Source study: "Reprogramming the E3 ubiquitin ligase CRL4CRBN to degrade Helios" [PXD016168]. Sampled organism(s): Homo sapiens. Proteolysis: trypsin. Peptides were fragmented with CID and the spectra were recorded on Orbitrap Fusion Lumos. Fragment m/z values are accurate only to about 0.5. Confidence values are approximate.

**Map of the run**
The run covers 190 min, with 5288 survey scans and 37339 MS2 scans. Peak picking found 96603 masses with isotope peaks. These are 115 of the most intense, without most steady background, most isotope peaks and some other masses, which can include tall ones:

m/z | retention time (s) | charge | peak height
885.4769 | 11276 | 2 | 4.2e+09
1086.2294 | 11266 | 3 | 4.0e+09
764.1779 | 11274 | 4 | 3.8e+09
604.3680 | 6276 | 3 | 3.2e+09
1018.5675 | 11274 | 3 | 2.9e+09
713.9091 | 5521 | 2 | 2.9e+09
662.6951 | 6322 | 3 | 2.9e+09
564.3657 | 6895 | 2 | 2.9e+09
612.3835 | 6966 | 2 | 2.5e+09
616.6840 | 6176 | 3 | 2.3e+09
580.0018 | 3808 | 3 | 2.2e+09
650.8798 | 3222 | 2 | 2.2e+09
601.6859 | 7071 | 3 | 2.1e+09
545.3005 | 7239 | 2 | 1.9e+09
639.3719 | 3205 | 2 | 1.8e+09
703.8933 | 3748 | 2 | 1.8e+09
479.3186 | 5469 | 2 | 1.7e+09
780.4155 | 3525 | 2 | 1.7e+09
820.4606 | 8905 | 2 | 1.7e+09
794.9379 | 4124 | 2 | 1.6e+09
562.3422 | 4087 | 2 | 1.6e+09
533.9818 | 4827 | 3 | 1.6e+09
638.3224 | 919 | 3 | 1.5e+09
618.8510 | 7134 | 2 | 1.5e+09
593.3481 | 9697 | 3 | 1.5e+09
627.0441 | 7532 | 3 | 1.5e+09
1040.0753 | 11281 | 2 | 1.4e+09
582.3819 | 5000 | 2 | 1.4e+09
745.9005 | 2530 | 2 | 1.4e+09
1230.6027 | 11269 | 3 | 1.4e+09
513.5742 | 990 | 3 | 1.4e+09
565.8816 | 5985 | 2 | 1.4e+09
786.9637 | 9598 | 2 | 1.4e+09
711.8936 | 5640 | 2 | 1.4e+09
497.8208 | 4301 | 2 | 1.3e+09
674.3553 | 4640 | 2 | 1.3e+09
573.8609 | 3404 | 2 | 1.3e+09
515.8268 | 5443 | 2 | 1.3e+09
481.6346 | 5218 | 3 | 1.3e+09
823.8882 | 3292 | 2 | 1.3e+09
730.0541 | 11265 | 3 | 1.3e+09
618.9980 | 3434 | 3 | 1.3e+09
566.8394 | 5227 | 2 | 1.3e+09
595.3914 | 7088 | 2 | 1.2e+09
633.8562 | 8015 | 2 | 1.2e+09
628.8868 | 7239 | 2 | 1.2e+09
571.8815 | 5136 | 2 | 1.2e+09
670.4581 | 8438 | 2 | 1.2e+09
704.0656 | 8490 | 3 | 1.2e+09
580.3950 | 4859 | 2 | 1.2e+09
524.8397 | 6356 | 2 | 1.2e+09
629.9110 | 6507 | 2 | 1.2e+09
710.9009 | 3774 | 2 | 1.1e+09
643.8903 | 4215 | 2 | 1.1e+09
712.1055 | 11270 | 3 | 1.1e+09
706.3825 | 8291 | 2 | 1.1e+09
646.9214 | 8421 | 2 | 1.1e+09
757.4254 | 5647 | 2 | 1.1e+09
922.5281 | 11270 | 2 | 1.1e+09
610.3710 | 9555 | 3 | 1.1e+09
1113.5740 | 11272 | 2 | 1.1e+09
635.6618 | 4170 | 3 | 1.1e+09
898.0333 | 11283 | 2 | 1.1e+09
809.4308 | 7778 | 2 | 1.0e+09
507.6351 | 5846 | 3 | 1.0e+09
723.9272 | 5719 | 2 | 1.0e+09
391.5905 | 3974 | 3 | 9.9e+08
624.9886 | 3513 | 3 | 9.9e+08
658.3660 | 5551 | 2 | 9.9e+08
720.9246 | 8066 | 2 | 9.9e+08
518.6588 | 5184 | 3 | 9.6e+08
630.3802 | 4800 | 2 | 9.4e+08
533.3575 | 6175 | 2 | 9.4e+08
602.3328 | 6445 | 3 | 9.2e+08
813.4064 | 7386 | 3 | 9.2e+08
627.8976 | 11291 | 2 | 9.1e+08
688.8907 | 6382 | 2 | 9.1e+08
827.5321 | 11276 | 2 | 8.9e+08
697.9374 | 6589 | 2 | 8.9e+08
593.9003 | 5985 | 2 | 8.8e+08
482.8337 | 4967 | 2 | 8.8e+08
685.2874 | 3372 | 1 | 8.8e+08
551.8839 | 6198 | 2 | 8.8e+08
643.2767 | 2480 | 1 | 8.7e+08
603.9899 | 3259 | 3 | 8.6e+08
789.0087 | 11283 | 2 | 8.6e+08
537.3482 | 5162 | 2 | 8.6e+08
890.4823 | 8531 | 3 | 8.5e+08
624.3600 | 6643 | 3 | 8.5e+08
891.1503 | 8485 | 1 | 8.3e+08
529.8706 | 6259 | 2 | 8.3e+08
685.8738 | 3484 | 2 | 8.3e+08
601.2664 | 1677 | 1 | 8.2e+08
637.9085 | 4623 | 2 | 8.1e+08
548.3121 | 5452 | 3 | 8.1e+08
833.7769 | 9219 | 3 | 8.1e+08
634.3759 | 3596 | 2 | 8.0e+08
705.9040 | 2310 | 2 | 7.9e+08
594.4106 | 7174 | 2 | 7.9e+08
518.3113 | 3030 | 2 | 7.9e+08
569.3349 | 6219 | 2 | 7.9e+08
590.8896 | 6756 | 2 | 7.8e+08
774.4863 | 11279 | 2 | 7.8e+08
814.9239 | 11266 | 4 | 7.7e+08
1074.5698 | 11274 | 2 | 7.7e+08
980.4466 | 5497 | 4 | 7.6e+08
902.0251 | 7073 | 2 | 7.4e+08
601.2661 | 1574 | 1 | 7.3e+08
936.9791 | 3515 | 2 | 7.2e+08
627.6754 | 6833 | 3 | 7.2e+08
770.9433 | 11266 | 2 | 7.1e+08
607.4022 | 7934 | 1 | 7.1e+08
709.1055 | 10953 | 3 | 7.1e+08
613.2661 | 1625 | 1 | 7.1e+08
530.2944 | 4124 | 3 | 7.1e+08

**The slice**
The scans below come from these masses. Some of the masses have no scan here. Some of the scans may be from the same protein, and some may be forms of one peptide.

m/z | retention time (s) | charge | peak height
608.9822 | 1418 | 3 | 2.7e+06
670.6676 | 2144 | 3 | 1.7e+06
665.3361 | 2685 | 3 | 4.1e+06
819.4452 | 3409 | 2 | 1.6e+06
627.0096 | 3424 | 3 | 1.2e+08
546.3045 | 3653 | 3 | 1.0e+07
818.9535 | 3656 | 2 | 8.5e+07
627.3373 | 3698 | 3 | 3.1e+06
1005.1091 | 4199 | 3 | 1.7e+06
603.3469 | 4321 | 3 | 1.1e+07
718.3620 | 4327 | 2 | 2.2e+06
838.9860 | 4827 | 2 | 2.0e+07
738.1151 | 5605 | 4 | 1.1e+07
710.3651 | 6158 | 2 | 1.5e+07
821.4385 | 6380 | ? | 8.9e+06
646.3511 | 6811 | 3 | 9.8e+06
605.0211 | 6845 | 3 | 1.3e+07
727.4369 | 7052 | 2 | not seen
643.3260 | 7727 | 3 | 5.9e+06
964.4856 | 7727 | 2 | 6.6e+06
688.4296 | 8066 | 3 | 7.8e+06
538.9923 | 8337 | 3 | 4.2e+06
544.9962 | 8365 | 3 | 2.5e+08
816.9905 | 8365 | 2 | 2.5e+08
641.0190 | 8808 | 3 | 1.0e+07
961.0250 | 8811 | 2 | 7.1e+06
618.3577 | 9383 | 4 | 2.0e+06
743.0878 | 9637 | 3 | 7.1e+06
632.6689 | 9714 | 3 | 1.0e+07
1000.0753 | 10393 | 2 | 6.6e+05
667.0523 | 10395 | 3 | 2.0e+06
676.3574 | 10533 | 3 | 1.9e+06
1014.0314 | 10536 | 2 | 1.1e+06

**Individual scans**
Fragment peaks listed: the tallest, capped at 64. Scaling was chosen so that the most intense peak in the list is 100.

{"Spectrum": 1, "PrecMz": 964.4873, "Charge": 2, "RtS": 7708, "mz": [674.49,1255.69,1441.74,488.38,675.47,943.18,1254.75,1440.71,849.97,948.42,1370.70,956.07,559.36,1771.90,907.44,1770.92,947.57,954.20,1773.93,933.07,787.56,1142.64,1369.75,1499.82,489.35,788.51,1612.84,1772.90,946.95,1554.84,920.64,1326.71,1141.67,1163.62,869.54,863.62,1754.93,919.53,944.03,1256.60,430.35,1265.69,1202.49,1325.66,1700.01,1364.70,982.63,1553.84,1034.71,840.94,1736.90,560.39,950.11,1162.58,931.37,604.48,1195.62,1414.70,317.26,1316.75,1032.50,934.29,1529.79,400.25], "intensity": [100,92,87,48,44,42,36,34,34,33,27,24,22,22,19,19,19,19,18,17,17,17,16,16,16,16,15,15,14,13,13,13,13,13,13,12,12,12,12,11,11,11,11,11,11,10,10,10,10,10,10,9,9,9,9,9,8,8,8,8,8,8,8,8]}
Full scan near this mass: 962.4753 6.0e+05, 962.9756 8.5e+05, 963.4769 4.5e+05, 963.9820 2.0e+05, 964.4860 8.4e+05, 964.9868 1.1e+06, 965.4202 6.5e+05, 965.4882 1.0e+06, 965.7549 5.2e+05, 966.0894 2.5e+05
Match: [TMT6plex]-SLEDLC[Carbamidomethyl]SQYDLTVR
Estimated probability: 0.99
Labelled peaks: 317.26 b1, 430.35 b2, 488.38 y4, 489.35 y4 M+1, 559.36 b3, 560.39 b3 M+1, 674.49 b4, 675.47 b4 M+1, 787.56 b5, 919.53 a6, 947.57 b6, 1034.71 b7, 1141.67 y9, 1162.58 b8, 1254.75 y10, 1325.66 b9, 1369.75 y11, 1440.71 b10, 1553.84 b11, 1736.90 b13-NH3

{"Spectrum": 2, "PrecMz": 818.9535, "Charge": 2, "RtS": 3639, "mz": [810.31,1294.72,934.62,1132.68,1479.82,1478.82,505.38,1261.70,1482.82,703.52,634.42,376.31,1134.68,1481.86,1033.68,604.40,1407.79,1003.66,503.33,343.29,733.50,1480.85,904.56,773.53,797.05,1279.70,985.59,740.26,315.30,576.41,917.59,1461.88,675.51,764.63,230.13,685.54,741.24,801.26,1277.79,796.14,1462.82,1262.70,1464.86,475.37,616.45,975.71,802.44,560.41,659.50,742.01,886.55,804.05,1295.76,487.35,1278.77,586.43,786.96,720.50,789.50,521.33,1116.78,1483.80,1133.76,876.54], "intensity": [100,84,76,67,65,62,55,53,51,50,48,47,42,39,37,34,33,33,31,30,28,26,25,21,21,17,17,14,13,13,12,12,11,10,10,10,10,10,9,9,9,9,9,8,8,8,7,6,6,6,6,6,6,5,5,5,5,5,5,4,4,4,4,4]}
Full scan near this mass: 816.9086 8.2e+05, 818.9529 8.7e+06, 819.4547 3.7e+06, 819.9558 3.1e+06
Match: [TMT6plex]-LC[Carbamidomethyl]TVNSVEEK[TMT6plex]
Estimated probability: 0.99
Labelled peaks: 315.30 a1, 343.29 b1, 376.31 y1, 475.37 a2, 487.35 y2-H2O, 503.33 b2, 505.38 y2, 576.41 a3, 586.43 b3-H2O, 604.40 b3, 616.45 y3-H2O, 634.42 y3, 675.51 a4, 685.54 b4-H2O, 703.52 b4, 733.50 y4, 789.50 a5, 810.31 parent-H2O(2+), 876.54 a6, 886.55 b6-H2O, 904.56 b6, 917.59 y6-NH3, 934.62 y6, 975.71 a7, 985.59 b7-H2O, 1003.66 b7, 1033.68 y7, 1116.78 y8-H2O, 1132.68 b8, 1133.76 b8 M+1, 1134.68 y8, 1261.70 b9, 1262.70 b9 M+1, 1277.79 y9-NH3, 1278.77 y9-NH3 M+1, 1294.72 y9, 1295.76 y9 M+1

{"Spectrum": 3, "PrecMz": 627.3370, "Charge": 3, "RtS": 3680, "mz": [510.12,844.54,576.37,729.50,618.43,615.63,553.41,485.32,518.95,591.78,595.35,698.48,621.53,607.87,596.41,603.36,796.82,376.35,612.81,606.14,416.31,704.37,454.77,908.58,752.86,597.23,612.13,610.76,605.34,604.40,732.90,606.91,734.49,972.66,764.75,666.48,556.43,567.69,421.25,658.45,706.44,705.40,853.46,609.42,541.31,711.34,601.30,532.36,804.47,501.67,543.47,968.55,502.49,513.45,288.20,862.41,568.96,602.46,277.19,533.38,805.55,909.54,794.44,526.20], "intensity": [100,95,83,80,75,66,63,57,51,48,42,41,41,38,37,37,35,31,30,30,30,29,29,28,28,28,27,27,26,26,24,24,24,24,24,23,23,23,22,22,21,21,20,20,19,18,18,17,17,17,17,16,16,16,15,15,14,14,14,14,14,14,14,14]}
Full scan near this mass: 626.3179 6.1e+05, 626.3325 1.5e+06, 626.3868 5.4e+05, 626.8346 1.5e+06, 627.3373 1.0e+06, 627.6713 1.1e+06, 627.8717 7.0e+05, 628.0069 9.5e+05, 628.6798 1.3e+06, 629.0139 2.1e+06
Match: [TMT6plex]-GPTPFN[Deamidated]QNQLHQLR
Estimated probability: 0.98
Labelled peaks: 277.19 y4(2+), 288.20 y2, 416.31 y3, 454.77 y7(2+), 485.32 b3, 518.95 y8(2+), 553.41 y4, 576.37 y9(2+), 607.87 b9(2+), 621.53 parent-H2O(3+), 666.48 y5, 698.48 y11(2+), 729.50 b5, 732.90 b11(2+), 794.44 y6, 844.54 b6, 853.46 b13(2+), 908.58 y7, 909.54 y7 M+1, 972.66 b7

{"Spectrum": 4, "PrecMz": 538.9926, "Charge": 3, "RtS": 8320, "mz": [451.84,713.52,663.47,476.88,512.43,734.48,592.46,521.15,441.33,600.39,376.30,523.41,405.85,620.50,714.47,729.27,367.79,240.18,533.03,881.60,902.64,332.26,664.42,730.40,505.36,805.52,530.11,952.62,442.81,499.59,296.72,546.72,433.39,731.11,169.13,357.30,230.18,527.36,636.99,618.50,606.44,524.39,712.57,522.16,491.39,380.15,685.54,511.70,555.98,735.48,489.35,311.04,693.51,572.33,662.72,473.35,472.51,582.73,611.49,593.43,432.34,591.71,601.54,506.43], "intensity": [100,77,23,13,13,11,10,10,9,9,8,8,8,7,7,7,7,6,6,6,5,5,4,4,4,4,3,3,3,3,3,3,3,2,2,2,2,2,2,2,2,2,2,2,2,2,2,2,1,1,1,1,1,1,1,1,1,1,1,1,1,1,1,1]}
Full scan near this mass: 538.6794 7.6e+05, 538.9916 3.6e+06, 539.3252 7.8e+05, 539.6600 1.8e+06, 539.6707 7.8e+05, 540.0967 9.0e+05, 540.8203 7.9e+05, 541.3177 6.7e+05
Match: [TMT6plex]-EALGIPAAAS[Dehydrated]FK[TMT6plex]
Estimated probability: 0.90
Labelled peaks: 296.72 y3(2+), 332.26 y4(2+), 367.79 y5(2+), 376.30 y1, 405.85 b6(2+), 441.33 b7(2+), 442.81 y7-H2O(2+), 451.84 y7(2+), 476.88 b8(2+), 505.36 y2-H2O, 506.43 y2-H2O M+1, 512.43 b9(2+), 523.41 y2, 524.39 y2 M+1, 592.46 y3, 593.43 y3 M+1, 600.39 b4, 601.54 b4 M+1, 663.47 y4, 664.42 y4 M+1, 713.52 b5, 714.47 b5 M+1, 734.48 y5, 735.48 y5 M+1, 805.52 y6, 881.60 b7, 902.64 y7, 952.62 b8

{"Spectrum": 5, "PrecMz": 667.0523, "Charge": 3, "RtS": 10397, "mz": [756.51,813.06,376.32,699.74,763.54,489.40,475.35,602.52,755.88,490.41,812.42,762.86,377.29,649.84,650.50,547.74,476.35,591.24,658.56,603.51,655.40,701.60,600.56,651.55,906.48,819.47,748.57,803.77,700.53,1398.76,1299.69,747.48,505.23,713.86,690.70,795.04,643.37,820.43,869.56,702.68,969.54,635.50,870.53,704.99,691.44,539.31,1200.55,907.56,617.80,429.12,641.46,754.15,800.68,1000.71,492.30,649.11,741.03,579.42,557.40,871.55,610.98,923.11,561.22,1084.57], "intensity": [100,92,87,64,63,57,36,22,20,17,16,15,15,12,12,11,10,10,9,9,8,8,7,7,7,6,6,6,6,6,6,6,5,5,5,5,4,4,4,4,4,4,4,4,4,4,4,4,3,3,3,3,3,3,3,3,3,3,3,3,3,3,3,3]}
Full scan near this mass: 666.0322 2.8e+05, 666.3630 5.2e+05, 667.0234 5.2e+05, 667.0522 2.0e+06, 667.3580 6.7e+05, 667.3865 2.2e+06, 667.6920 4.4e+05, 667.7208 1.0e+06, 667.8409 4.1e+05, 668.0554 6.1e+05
Match: TTSSQWQSPPVVVILK[TMT6plex]
Estimated probability: 0.99
Labelled peaks: 376.32 y1, 489.40 y2, 490.41 y2 M+1, 505.23 b5, 547.74 y8(2+), 591.24 y9(2+), 602.52 y3, 603.51 y3 M+1, 649.84 b12(2+), 655.40 y10(2+), 691.44 b6, 699.74 b13(2+), 701.60 y4, 702.68 y4 M+1, 755.88 b14(2+), 800.68 y5, 812.42 b15(2+) or y12(2+), 819.47 b7, 906.48 b8, 907.56 b8 M+1

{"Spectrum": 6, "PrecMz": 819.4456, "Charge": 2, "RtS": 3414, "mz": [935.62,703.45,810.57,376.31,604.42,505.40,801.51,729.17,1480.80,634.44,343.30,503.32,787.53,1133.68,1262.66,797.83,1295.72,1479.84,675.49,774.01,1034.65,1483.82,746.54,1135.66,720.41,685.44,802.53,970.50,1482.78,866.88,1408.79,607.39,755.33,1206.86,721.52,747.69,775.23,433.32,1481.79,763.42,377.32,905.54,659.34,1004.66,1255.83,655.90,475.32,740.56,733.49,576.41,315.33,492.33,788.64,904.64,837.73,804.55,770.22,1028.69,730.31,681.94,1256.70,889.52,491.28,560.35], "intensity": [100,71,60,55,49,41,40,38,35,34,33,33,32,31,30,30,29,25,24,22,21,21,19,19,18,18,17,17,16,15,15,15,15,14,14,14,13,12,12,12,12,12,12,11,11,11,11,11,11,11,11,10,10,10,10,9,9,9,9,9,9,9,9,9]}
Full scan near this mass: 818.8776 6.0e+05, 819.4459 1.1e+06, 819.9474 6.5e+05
Compared with scan 2, the neutral mass is about 0.98 Da heavier. Shared peaks include scan 2's b1, b2, b3, b4, y1, y2, y3 and y4.
Match: [TMT6plex]-LC[Carbamidomethyl]TVN[Deamidated]SVEEK[TMT6plex]
Estimated probability: 0.95
Labelled peaks: 315.33 a1, 343.30 b1, 376.31 y1, 377.32 y1 M+1, 475.32 a2, 503.32 b2, 505.40 y2, 576.41 a3, 604.42 b3, 634.44 y3, 675.49 a4, 685.44 b4-H2O, 703.45 b4, 733.49 y4, 801.51 b5-NH3, 810.57 parent-H2O(2+), 905.54 b6, 935.62 y6, 1004.66 b7, 1034.65 y7, 1133.68 b8, 1135.66 y8, 1262.66 b9, 1295.72 y9

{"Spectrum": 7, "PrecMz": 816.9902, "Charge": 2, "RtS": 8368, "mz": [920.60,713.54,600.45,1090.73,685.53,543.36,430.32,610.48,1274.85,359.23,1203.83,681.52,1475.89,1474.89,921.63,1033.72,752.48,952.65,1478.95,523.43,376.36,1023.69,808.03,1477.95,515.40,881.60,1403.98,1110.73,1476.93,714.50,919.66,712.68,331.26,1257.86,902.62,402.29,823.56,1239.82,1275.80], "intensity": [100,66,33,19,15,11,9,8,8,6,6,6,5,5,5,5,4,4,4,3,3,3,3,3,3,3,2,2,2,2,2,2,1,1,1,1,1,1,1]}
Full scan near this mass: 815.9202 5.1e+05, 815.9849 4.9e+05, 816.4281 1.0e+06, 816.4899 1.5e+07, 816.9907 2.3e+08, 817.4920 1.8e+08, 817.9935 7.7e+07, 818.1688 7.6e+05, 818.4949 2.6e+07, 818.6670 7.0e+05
Against scan 4, this peptide measures about 18.01 Da heavier. Shared peaks include scan 4's b4, b5, b7, b8, y1 and y2. Moved by the same mass: scan 4's y3 to 610.48, y4 to 681.52, y5 to 752.48, y7 to 920.60.
Match: [TMT6plex]-EALGIPAAASFK[TMT6plex]
Estimated probability: 0.99
Labelled peaks: 331.26 a1, 376.36 y1, 402.29 a2, 430.32 b2, 515.40 a3, 523.43 y2, 543.36 b3, 600.45 b4, 610.48 y3, 681.52 y4, 685.53 a5, 713.54 b5, 714.50 b5 M+1, 752.48 y5, 808.03 parent-H2O(2+), 881.60 b7, 902.62 y7-H2O, 920.60 y7, 921.63 y7 M+1, 952.65 b8, 1023.69 b9, 1033.72 y8, 1090.73 y9, 1110.73 b10, 1203.83 y10, 1239.82 b11-H2O, 1274.85 y11, 1275.80 y11 M+1

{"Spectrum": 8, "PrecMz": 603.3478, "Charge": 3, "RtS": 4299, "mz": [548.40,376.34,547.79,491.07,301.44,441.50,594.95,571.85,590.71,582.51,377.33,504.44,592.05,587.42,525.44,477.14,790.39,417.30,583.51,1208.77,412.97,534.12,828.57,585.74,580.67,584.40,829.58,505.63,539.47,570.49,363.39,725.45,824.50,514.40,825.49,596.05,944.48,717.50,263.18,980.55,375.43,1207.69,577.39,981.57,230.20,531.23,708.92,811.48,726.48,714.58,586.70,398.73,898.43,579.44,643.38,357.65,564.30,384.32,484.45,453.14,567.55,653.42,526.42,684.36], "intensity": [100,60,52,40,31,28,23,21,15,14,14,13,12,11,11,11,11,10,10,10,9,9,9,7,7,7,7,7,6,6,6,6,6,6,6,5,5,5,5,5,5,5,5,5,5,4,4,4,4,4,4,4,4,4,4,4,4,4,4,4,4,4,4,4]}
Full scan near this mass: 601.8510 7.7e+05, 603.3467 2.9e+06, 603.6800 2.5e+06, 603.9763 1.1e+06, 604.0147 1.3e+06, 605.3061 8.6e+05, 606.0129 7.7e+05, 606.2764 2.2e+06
Match: [TMT6plex]-AHSS[Dehydrated]MVGVNLPQK[TMT6plex]
Estimated probability: 0.75
Also possible: [TMT6plex]-AHS[Dehydrated]SMVGVNLPQK[TMT6plex] (prob. 0.10)
Localization is not certain.
Labelled peaks, assuming the first: 301.44 b1 or y3(2+), 363.39 b5(2+), 376.34 y1, 377.33 y1 M+1, 412.97 b6(2+), 441.50 b7(2+), 491.07 b8(2+), 504.44 y2, 525.44 b3, 526.42 b3 M+1, 547.79 b9(2+), 714.58 y4, 725.45 b5, 824.50 b6, 828.57 y5, 980.55 b8, 1207.69 b10

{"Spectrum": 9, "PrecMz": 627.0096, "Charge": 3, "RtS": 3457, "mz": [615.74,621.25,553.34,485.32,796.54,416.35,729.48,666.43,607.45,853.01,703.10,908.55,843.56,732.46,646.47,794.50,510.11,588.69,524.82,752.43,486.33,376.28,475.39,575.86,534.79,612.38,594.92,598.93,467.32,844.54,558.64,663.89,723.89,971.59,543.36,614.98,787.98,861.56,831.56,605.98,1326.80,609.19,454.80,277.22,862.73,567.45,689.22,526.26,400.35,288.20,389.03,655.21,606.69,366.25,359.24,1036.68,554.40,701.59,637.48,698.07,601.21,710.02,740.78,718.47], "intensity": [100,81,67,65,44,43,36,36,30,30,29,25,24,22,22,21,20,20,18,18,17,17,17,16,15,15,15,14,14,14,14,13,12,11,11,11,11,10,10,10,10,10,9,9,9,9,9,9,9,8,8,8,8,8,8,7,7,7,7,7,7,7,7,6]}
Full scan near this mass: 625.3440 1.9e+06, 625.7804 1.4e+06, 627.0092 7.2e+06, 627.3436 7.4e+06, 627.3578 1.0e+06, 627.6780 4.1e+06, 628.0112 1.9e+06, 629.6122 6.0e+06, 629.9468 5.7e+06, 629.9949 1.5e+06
Against scan 3, the neutral mass is about 0.98 Da lighter. The peaks in common include scan 3's y3, y4, y4(2+), y5, y6, y7, y7(2+) and y11(2+).
Match: [TMT6plex]-GPTPFNQNQLHQLR
Estimated probability: 0.99
Labelled peaks: 277.22 y4(2+), 288.20 y2, 366.25 b2-H2O, 416.35 y3, 454.80 y7(2+), 467.32 b3-H2O, 485.32 b3, 543.36 b8(2+), 553.34 y4, 575.86 y9(2+), 607.45 b9(2+), 621.25 parent-H2O(3+), 663.89 b10(2+), 666.43 y5, 698.07 y11(2+), 729.48 b5, 732.46 b11(2+), 794.50 y6, 796.54 b12(2+), 843.56 b6, 844.54 b6 M+1, 853.01 b13(2+), 908.55 y7, 971.59 b7, 1036.68 y8, 1326.80 b10

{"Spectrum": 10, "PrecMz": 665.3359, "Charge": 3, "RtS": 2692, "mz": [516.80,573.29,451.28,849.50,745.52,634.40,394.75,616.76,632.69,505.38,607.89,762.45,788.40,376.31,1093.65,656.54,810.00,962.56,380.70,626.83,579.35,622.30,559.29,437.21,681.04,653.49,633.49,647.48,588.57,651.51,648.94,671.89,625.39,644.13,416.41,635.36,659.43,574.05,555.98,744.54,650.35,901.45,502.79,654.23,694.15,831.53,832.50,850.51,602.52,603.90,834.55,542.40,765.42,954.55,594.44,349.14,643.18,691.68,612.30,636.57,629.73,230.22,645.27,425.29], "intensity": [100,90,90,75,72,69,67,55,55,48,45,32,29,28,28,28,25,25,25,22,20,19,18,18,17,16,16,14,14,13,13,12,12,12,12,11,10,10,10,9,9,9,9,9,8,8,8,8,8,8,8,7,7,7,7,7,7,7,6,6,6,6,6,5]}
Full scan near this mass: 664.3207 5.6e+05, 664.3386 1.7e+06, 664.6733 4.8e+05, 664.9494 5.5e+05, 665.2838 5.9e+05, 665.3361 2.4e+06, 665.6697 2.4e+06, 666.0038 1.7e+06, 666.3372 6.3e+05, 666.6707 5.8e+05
Match: [TMT6plex]-TC[Carbamidomethyl]C[Carbamidomethyl]HIMLSQEEK[TMT6plex]
Estimated probability: 0.99
Labelled peaks: 376.31 y1, 394.75 b4(2+), 425.29 y5(2+), 451.28 b5(2+), 505.38 y2, 516.80 b6(2+), 573.29 b7(2+), 603.90 y8(2+), 607.89 b8-H2O(2+), 616.76 b8(2+), 634.40 y3, 635.36 y3 M+1, 659.43 parent-H2O(3+), 681.04 b9(2+), 745.52 b10(2+), 762.45 y4, 788.40 b4, 810.00 b11(2+), 831.53 y5-H2O, 849.50 y5, 850.51 y5 M+1, 901.45 b5, 962.56 y6, 1093.65 y7

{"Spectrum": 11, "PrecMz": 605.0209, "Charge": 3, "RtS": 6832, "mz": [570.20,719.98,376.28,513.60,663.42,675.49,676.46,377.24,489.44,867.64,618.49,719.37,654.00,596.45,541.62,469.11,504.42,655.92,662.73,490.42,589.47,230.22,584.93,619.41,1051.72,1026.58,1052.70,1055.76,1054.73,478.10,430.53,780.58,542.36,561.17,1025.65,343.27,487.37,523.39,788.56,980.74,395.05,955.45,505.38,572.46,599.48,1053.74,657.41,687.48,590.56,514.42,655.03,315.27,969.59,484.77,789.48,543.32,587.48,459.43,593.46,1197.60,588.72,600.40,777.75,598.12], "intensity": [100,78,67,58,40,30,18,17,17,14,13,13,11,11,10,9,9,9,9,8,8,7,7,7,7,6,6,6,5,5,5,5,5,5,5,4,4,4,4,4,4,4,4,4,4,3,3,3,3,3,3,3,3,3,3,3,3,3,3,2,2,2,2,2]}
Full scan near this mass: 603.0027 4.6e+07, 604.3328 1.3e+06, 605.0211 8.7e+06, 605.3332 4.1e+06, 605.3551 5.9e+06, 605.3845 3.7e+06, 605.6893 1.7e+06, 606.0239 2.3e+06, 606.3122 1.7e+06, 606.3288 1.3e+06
Match: [TMT6plex]-NPTPESVAIGELK[TMT6plex]
Estimated probability: 0.98
Labelled peaks: 376.28 y1, 377.24 y1 M+1, 430.53 y6(2+), 469.11 b7-H2O(2+), 489.44 y2, 504.42 b8-H2O(2+), 513.60 b8(2+), 523.39 y8(2+), 542.36 b3, 570.20 b9(2+), 589.47 b10-H2O(2+), 618.49 y3, 619.41 y3 M+1, 654.00 b11-H2O(2+), 657.41 y4-H2O, 662.73 b11(2+), 675.49 y4, 719.37 b12(2+), 788.56 y5, 1025.65 b8

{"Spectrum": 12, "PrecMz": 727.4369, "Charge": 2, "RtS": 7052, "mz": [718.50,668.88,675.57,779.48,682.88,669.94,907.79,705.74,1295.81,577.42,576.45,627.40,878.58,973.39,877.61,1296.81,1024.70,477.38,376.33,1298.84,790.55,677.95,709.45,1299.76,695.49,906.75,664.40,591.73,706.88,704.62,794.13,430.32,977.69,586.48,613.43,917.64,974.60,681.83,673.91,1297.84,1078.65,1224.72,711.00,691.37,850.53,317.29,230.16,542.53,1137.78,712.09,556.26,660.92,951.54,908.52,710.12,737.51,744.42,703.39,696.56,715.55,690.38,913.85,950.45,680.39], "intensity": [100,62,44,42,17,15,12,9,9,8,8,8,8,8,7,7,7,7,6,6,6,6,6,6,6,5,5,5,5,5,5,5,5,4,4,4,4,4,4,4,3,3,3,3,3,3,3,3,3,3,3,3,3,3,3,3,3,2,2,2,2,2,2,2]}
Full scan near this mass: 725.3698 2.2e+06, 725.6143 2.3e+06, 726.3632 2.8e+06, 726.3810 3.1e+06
Match: [TMT6plex]-SLFSN[Deamidated]VVTK[TMT6plex]
Estimated probability: 0.99
Labelled peaks: 317.29 b1, 376.33 y1, 430.32 b2, 477.38 y2, 576.45 y3, 577.42 b3, 664.40 b4, 675.57 y4, 718.50 parent-H2O(2+), 779.48 b5, 790.55 y5, 850.53 a6, 877.61 y6, 878.58 b6, 977.69 b7, 1024.70 y7, 1078.65 b8, 1137.78 y8

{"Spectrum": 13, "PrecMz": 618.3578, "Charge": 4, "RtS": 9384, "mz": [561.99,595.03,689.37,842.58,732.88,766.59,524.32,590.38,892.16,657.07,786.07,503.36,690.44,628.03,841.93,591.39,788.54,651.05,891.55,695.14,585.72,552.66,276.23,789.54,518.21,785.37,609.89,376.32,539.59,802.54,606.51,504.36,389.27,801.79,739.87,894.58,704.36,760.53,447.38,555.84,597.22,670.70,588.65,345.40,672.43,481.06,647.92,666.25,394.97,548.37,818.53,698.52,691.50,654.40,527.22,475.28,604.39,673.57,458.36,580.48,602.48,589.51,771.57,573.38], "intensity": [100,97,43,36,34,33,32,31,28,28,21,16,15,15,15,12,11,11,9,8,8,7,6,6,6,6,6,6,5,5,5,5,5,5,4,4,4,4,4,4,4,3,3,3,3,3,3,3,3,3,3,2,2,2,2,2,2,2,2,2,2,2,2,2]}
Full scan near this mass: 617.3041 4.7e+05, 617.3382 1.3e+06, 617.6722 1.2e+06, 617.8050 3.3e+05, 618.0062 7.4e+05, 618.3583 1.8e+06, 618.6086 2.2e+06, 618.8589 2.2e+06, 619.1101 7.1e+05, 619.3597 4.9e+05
Match: [TMT6plex]-HEK[TMT6plex]PEIFTELVVSNITR
Estimated probability: 0.99
Labelled peaks: 276.23 y2, 389.27 y3, 503.36 y4, 504.36 y4 M+1, 524.32 b9(3+), 561.99 b10(3+), 590.38 y5, 591.39 y5 M+1, 595.03 b11(3+), 628.03 b12(3+), 657.07 b13(3+), 672.43 y6-NH3, 689.37 y6, 690.44 y6 M+1, 695.14 b14(3+), 732.88 b15(3+), 766.59 b16(3+), 788.54 y7, 789.54 y7 M+1, 841.93 b10(2+), 891.55 b11(2+)

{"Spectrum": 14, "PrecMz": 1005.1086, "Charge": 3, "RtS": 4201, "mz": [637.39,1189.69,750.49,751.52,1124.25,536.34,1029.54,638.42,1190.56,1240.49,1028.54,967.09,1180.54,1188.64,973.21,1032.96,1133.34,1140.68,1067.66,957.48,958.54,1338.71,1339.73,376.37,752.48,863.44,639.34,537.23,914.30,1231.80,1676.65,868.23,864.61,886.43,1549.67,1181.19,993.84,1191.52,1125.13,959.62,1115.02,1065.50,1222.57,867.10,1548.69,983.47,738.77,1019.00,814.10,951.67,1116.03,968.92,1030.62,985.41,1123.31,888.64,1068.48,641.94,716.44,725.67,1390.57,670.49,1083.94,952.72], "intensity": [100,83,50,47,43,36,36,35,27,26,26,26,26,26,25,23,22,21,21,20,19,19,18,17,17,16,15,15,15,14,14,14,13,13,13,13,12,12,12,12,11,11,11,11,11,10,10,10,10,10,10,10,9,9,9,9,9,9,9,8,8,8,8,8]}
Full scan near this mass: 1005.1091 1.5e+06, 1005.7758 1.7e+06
Match: [TMT6plex]-GGS[Phospho]C[Carbamidomethyl]SQAAC[Carbamidomethyl]SNSAQGSDESLITC[Carbamidomethyl]K[TMT6plex]
Estimated probability: 0.60
Also possible: [TMT6plex]-GGSC[Carbamidomethyl]S[Phospho]QAAC[Carbamidomethyl]SNSAQGSDESLITC[Carbamidomethyl]K[TMT6plex] (prob. 0.25)
Localization is not certain.
Labelled peaks, assuming the first: 376.37 y1, 536.34 y2, 537.23 y2 M+1, 637.39 y3, 638.42 y3 M+1, 725.67 b13-H3PO4(2+), 738.77 b12(2+), 750.49 y4, 863.44 y5, 867.10 b15(2+), 886.43 b6, 957.48 b7, 983.47 b18-H3PO4(2+), 993.84 y16(2+), 1028.54 b8, 1083.94 b20-H3PO4(2+), 1188.64 b9, 1338.71 y10, 1339.73 y10 M+1

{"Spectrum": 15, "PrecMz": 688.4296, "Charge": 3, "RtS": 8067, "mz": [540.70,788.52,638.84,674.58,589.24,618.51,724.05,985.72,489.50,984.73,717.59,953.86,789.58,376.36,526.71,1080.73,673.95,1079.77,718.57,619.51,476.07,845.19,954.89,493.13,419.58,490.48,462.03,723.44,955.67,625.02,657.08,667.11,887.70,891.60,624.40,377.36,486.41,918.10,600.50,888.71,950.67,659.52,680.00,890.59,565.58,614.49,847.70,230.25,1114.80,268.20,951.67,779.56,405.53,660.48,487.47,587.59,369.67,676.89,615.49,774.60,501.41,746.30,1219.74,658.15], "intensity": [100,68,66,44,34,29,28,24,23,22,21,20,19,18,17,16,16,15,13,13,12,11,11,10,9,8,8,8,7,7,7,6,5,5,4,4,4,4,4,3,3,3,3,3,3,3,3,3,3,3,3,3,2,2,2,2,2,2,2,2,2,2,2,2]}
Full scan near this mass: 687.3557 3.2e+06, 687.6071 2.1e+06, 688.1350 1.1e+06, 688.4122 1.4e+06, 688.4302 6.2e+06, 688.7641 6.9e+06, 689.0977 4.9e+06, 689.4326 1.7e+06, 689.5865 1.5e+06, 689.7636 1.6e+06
Match: [TMT6plex]-K[TMT6plex]YSLEPVAVELK[TMT6plex]
Estimated probability: 0.99
Labelled peaks: 376.36 y1, 377.36 y1 M+1, 419.58 b3(2+), 476.07 b4(2+), 489.50 y2, 490.48 y2 M+1, 493.13 y7(2+), 540.70 b5(2+), 587.59 b1, 589.24 b6(2+), 600.50 y3-H2O, 618.51 y3, 619.51 y3 M+1, 638.84 b7(2+), 673.95 b8(2+), 717.59 y4, 718.57 y4 M+1, 723.44 b9(2+), 788.52 y5, 789.58 y5 M+1, 887.70 y6, 888.71 y6 M+1, 950.67 b4, 984.73 y7, 1079.77 b5

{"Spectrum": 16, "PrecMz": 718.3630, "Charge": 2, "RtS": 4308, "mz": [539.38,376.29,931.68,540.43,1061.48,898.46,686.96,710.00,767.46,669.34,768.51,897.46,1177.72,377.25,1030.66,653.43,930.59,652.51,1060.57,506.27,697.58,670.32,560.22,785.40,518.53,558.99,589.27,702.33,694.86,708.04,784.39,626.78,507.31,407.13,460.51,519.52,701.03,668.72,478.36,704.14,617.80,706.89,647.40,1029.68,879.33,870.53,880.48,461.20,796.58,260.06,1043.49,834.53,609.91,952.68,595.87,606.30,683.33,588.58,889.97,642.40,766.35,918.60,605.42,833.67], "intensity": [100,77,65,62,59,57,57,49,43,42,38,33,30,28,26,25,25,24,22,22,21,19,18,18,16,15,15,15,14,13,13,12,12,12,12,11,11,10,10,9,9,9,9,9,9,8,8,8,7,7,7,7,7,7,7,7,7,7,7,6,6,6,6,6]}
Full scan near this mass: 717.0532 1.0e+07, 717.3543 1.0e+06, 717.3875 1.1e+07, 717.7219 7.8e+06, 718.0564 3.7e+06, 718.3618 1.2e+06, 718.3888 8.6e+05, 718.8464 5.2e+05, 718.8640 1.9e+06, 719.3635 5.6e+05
Match: VC[Carbamidomethyl]M[Oxidation]VYDLYK[TMT6plex]
Estimated probability: 0.99
Labelled peaks: 260.06 b2, 376.29 y1, 377.25 y1 M+1, 407.13 b3, 506.27 b4, 539.38 y2, 652.51 y3, 669.34 b5, 670.32 b5 M+1, 766.35 b6-H2O, 767.46 y4, 784.39 b6, 897.46 b7, 930.59 y5, 1029.68 y6, 1043.49 b8-NH3, 1060.57 b8

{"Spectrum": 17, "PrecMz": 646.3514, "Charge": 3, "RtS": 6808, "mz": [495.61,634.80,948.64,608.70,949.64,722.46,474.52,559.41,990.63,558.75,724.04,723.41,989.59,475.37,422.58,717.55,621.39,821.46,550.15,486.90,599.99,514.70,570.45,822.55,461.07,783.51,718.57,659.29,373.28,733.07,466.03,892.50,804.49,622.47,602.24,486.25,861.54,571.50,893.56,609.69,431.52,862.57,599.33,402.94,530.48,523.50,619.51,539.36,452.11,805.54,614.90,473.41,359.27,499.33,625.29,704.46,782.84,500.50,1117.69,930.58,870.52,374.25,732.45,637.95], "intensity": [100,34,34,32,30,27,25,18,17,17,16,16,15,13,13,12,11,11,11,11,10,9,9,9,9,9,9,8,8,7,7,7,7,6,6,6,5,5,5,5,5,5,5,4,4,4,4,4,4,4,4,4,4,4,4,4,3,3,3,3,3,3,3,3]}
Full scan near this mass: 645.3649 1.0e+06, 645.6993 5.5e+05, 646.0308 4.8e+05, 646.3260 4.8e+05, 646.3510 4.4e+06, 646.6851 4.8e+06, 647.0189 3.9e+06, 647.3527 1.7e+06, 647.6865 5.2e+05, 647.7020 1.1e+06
Match: [TMT6plex]-NLLFSGSPAVTM[Oxidation]TPTR
Estimated probability: 0.99
Labelled peaks: 373.28 y3, 495.61 y9(2+), 523.50 b8(2+), 550.15 b9-H2O(2+), 570.45 b3, 608.70 b10(2+), 621.39 y5, 659.29 b11(2+), 704.46 y6-H2O, 717.55 b4, 722.46 y6, 723.41 y6 M+1, 821.46 y7, 861.54 b6, 892.50 y8, 930.58 b7-H2O, 948.64 b7, 989.59 y9

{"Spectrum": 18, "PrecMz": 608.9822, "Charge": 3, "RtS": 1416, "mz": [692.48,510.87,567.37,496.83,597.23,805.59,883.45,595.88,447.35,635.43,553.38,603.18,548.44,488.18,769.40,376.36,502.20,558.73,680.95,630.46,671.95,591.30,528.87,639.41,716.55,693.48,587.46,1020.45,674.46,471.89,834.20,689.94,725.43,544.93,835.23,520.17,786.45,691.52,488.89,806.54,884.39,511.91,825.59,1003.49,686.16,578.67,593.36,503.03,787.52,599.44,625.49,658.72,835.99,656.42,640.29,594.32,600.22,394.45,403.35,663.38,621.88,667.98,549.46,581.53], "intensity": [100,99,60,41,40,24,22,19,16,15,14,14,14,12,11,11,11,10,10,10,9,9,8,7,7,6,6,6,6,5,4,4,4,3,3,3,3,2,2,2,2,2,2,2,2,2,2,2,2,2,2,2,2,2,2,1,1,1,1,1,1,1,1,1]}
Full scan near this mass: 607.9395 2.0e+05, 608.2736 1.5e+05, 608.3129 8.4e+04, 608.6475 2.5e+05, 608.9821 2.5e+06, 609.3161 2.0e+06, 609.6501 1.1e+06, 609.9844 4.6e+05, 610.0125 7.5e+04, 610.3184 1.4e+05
Match: [TMT6plex]-SYC[Carbamidomethyl]ENHLGSTAK[TMT6plex]
Estimated probability: 0.99
Labelled peaks: 376.36 y1, 447.35 y2, 471.89 y7(2+), 510.87 b6(2+), 528.87 y8(2+), 548.44 y3, 549.46 y3 M+1, 567.37 b7(2+), 595.88 b8(2+), 603.18 parent-H2O(3+), 630.46 b9-H2O(2+), 635.43 y4, 639.41 b9(2+), 674.46 y5-H2O, 680.95 b10-H2O(2+), 689.94 b10(2+), 692.48 y5, 693.48 y5 M+1, 725.43 b11(2+), 769.40 b4, 805.59 y6, 806.54 y6 M+1, 883.45 b5, 884.39 b5 M+1, 1003.49 b6-NH3, 1020.45 b6

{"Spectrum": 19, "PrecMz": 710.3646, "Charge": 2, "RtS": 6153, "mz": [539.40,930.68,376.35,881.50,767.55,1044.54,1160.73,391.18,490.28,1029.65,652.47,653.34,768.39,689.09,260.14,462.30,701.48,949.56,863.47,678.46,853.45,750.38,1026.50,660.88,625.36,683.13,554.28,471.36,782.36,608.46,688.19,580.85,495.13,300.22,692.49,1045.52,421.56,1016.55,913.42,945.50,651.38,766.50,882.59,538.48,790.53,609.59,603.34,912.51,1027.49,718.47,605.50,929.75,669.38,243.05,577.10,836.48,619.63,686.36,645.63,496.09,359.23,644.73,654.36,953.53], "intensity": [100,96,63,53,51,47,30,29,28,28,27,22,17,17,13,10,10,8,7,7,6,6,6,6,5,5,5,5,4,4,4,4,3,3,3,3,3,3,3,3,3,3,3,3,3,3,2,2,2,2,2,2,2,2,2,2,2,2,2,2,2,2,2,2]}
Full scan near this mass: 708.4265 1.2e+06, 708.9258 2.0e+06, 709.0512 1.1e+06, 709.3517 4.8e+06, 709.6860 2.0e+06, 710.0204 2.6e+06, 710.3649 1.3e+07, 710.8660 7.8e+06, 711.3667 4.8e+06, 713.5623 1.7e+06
Against scan 16, this peptide measures about 16.00 Da lighter. Shared peaks include scan 16's b2, y1, y2, y3, y4, y5 and y6. Shifted by that mass: that scan's b3 to 391.18, b4 to 490.28, b6 to 768.39, b7 to 881.50, b8 to 1044.54.
Match: VC[Carbamidomethyl]MVYDLYK[TMT6plex]
Estimated probability: 0.99
Labelled peaks: 260.14 b2, 376.35 y1, 391.18 b3, 462.30 a4, 490.28 b4, 539.40 y2, 580.85 y7(2+), 625.36 a5, 652.47 y3, 660.88 y8(2+), 701.48 parent-H2O(2+), 750.38 b6-H2O, 767.55 y4, 768.39 b6, 853.45 a7, 863.47 b7-H2O, 881.50 b7, 882.59 b7 M+1, 912.51 y5-H2O, 930.68 y5, 1016.55 a8, 1026.50 b8-H2O, 1027.49 b8-H2O M+1, 1029.65 y6, 1044.54 b8, 1045.52 b8 M+1, 1160.73 y7

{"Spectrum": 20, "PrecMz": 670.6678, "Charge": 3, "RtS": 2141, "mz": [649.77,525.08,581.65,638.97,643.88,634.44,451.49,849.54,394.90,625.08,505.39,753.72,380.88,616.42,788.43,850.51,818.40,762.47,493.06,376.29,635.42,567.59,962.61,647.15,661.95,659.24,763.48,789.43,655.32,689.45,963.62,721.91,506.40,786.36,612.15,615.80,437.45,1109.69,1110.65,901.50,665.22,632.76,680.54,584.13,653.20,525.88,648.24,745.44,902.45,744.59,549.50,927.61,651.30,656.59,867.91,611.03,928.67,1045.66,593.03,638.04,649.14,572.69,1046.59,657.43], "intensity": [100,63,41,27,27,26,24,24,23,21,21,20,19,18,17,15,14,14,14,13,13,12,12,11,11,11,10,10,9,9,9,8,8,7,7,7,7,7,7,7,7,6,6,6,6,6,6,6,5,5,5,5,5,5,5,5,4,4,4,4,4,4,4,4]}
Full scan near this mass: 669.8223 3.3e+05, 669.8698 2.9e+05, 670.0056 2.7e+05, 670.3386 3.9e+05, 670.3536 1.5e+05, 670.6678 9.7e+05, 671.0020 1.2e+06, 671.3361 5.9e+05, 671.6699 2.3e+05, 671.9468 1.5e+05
Against scan 10, the neutral mass is about 16.00 Da heavier. Shared peaks include scan 10's b5, b5(2+), y1, y2, y3, y4, y5 and y6. Shifted by that mass, divided by the ion's charge: that scan's b6(2+) to 525.08, b7(2+) to 581.65, b8(2+) to 625.08, b10(2+) to 753.72, y7 to 1109.69.
Match: [TMT6plex]-TC[Carbamidomethyl]C[Carbamidomethyl]HIM[Oxidation]LSQEEK[TMT6plex]
Estimated probability: 0.99
Labelled peaks: 376.29 y1, 394.90 b4(2+), 451.49 b5(2+), 505.39 y2, 506.40 y2 M+1, 525.08 b6(2+), 581.65 b7(2+), 612.15 y8(2+), 625.08 b8(2+), 634.44 y3, 635.42 y3 M+1, 651.30 b3, 745.44 y4-NH3, 753.72 b10(2+), 762.47 y4, 788.43 b4, 789.43 b4 M+1, 849.54 y5, 850.51 y5 M+1, 901.50 b5, 962.61 y6, 963.62 y6 M+1, 1109.69 y7

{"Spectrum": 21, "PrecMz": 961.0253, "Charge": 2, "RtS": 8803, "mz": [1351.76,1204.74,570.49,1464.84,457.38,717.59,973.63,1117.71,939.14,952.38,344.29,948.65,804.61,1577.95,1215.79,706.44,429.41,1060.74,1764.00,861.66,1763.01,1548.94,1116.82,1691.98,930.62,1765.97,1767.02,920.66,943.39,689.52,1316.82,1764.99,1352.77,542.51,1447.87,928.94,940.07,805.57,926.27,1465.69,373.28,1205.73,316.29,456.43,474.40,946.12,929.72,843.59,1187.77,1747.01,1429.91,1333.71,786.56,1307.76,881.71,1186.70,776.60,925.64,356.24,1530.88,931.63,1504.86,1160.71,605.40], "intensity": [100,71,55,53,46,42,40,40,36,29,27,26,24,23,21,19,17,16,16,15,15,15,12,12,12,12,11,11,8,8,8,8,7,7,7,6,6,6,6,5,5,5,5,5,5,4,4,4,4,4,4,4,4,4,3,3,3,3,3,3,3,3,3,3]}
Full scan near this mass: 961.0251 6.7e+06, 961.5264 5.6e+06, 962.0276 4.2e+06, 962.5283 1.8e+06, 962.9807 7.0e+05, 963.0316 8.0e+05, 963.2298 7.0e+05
Against scan 17, the neutral mass is about 16.00 Da lighter. Shared peaks include scan 17's b3, b4, b6, b7 and y3. Shifted by that mass: that scan's y5 to 605.40, y6 to 706.44, y7 to 805.57, y9 to 973.63.
Match: [TMT6plex]-NLLFSGSPAVTMTPTR
Estimated probability: 0.99
Labelled peaks: 316.29 a1, 344.29 b1, 356.24 y3-NH3, 373.28 y3, 429.41 a2, 456.43 y4-H2O, 457.38 b2, 474.40 y4, 542.51 a3, 570.49 b3, 605.40 y5, 689.52 a4, 706.44 y6, 717.59 b4, 776.60 a5, 786.56 b5-H2O, 804.61 b5, 805.57 y7, 843.59 b6-H2O, 861.66 b6, 920.66 a7, 930.62 b7-H2O, 948.65 b7, 952.38 parent-H2O(2+), 973.63 y9, 1060.74 y10, 1116.82 b9, 1117.71 y11, 1186.70 y12-H2O, 1204.74 y12, 1205.73 y12 M+1, 1215.79 b10, 1316.82 b11, 1333.71 y13-H2O, 1351.76 y13, 1352.77 y13 M+1, 1429.91 b12-H2O, 1464.84 y14, 1465.69 y14 M+1, 1530.88 b13-H2O, 1548.94 b13, 1577.95 y15, 1747.01 b15

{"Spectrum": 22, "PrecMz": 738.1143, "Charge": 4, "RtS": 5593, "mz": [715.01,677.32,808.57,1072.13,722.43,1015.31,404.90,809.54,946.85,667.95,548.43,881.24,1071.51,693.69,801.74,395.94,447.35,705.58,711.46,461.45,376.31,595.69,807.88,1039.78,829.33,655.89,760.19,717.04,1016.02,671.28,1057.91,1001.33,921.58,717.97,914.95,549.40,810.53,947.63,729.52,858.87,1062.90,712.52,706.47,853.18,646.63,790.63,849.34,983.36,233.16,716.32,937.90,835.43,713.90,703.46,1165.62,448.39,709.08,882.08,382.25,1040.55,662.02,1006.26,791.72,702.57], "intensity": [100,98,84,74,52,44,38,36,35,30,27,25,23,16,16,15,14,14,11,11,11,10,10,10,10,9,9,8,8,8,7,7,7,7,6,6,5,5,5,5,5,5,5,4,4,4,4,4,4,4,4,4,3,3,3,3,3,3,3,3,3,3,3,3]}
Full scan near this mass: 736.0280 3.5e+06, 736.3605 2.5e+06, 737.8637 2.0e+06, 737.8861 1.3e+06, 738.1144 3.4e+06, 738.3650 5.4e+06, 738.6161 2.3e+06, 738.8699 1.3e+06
Match: [TMT6plex]-M[Oxidation]SLQTDEDEHSIEMHLPYTAK[TMT6plex]
Estimated probability: 0.95
Labelled peaks: 376.31 y1, 404.90 y5(2+), 447.35 y2, 448.39 y2 M+1, 461.45 y6(2+) or b6(2+), 548.43 y3, 595.69 y13(3+) or y8(2+), 677.32 y15(3+) or b15(3+), 711.46 y4, 712.52 y4 M+1, 715.01 b16(3+), 760.19 y11(2+) or b11(2+), 801.74 b18(3+), 808.57 y5, 809.54 y5 M+1, 881.24 b13(2+), 946.85 b14(2+), 1015.31 y15(2+) or b15(2+), 1071.51 b16(2+), 1165.62 b8

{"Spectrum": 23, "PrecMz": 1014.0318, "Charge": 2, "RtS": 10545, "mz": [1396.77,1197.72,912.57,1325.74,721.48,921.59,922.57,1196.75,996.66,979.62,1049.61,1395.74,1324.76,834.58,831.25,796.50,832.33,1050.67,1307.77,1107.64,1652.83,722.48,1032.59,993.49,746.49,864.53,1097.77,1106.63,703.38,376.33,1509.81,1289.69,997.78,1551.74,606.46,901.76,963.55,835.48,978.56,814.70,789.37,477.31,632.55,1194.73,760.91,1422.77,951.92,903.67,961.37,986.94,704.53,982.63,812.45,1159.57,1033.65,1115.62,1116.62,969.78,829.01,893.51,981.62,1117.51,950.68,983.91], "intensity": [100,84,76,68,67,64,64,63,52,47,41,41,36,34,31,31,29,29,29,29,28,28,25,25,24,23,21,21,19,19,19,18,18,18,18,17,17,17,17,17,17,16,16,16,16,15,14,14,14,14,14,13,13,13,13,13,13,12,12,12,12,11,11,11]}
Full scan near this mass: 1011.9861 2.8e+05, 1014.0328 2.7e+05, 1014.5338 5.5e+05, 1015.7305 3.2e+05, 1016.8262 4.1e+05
Match: IEEFLAQFQSLDETK[TMT6plex]
Estimated probability: 0.99
Labelled peaks: 376.33 y1, 477.31 y2, 606.46 y3, 703.38 b6, 721.48 y4, 722.48 y4 M+1, 834.58 y5, 835.48 y5 M+1, 921.59 y6, 978.56 b8, 1032.59 y7-NH3, 1033.65 y7-NH3 M+1, 1049.61 y7, 1050.67 y7 M+1, 1106.63 b9, 1196.75 y8, 1289.69 b11-NH3, 1307.77 y9-NH3, 1324.76 y9, 1395.74 y10

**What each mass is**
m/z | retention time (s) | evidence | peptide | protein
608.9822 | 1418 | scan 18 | [TMT6plex]-SYC[Carbamidomethyl]ENHLGSTAK[TMT6plex] | ORC3
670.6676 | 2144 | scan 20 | [TMT6plex]-TC[Carbamidomethyl]C[Carbamidomethyl]HIM[Oxidation]LSQEEK[TMT6plex] | POLR3A
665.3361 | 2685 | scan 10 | [TMT6plex]-TC[Carbamidomethyl]C[Carbamidomethyl]HIMLSQEEK[TMT6plex] | POLR3A
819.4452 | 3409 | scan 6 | [TMT6plex]-LC[Carbamidomethyl]TVN[Deamidated]SVEEK[TMT6plex] | SMARCA4 (or a close relative)
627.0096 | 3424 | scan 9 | [TMT6plex]-GPTPFNQNQLHQLR | SMARCA4
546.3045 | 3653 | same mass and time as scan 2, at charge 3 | [TMT6plex]-LC[Carbamidomethyl]TVNSVEEK[TMT6plex] | SMARCA4 (or a close relative)
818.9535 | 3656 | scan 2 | [TMT6plex]-LC[Carbamidomethyl]TVNSVEEK[TMT6plex] | SMARCA4 (or a close relative)
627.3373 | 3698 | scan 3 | [TMT6plex]-GPTPFN[Deamidated]QNQLHQLR | SMARCA4
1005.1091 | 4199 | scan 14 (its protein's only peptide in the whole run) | [TMT6plex]-GGS[Phospho]C[Carbamidomethyl]SQAAC[Carbamidomethyl]SNSAQGSDESLITC[Carbamidomethyl]K[TMT6plex] (site uncertain) | HLA-C (rests on one peptide)
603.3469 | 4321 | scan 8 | [TMT6plex]-AHSS[Dehydrated]MVGVNLPQK[TMT6plex] (site uncertain) | PGK1
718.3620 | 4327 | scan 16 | VC[Carbamidomethyl]M[Oxidation]VYDLYK[TMT6plex] | ATIC
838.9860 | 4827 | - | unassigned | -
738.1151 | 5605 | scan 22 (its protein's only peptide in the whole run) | [TMT6plex]-M[Oxidation]SLQTDEDEHSIEMHLPYTAK[TMT6plex] | MEMO1 (rests on one peptide)
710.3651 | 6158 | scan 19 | VC[Carbamidomethyl]MVYDLYK[TMT6plex] | ATIC
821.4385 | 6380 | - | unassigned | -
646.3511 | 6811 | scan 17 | [TMT6plex]-NLLFSGSPAVTM[Oxidation]TPTR | ARHGAP19
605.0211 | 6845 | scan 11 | [TMT6plex]-NPTPESVAIGELK[TMT6plex] | ARHGAP19
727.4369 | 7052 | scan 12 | [TMT6plex]-SLFSN[Deamidated]VVTK[TMT6plex] | ATIC
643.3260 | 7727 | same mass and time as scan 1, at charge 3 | [TMT6plex]-SLEDLC[Carbamidomethyl]SQYDLTVR | POLR3A
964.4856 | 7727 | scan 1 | [TMT6plex]-SLEDLC[Carbamidomethyl]SQYDLTVR | POLR3A
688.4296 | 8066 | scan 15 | [TMT6plex]-K[TMT6plex]YSLEPVAVELK[TMT6plex] | PGK1
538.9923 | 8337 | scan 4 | [TMT6plex]-EALGIPAAAS[Dehydrated]FK[TMT6plex] | ATIC
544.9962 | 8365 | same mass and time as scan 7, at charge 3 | [TMT6plex]-EALGIPAAASFK[TMT6plex] | ATIC
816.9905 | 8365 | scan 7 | [TMT6plex]-EALGIPAAASFK[TMT6plex] | ATIC
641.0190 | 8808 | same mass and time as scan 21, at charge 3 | [TMT6plex]-NLLFSGSPAVTMTPTR | ARHGAP19
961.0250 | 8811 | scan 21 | [TMT6plex]-NLLFSGSPAVTMTPTR | ARHGAP19
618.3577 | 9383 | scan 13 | [TMT6plex]-HEK[TMT6plex]PEIFTELVVSNITR | ARHGAP19
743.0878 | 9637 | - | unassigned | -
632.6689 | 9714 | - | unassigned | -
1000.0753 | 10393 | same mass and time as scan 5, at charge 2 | TTSSQWQSPPVVVILK[TMT6plex] | ORC3
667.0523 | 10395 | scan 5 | TTSSQWQSPPVVVILK[TMT6plex] | ORC3
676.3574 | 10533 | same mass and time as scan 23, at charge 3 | IEEFLAQFQSLDETK[TMT6plex] | ORC3
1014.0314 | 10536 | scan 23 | IEEFLAQFQSLDETK[TMT6plex] | ORC3

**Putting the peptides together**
- Scans 1, 10 and 20: 2 peptides of DNA-directed RNA polymerase III subunit RPC1 (POLR3A, O14802). These scans cover residues 111-122 and 878-891 of its 1390 residues.
- Scans 2, 3, 6 and 9: 2 peptides of SWI/SNF-related matrix-associated actin-dependent regulator of chromatin subfamily A member 4 (SMARCA4, P51532). These scans cover residues 168-181 and 1204-1213 of its 1647 residues. 1 of the peptides could also come from a close relative.
- Scans 4, 7, 12, 16 and 19: 3 peptides of Bifunctional purine biosynthesis protein ATIC (ATIC, P31939). These scans cover residues 255-266, 286-294 and 398-406 of its 592 residues.
- Scans 5, 18 and 23: 3 peptides of Origin recognition complex subunit 3 (ORC3, Q9UBD5). These scans cover residues 205-220, 481-492 and 494-508 of its 711 residues.
- Scans 8 and 15: 2 peptides of Phosphoglycerate kinase 1 (PGK1, P00558). These scans cover residues 75-86 and 172-184 of its 417 residues.
- Scans 11, 13, 17 and 21: 3 peptides of Rho GTPase-activating protein 19 (ARHGAP19, Q14CB8). These scans cover residues 51-67, 444-456 and 464-479 of its 494 residues.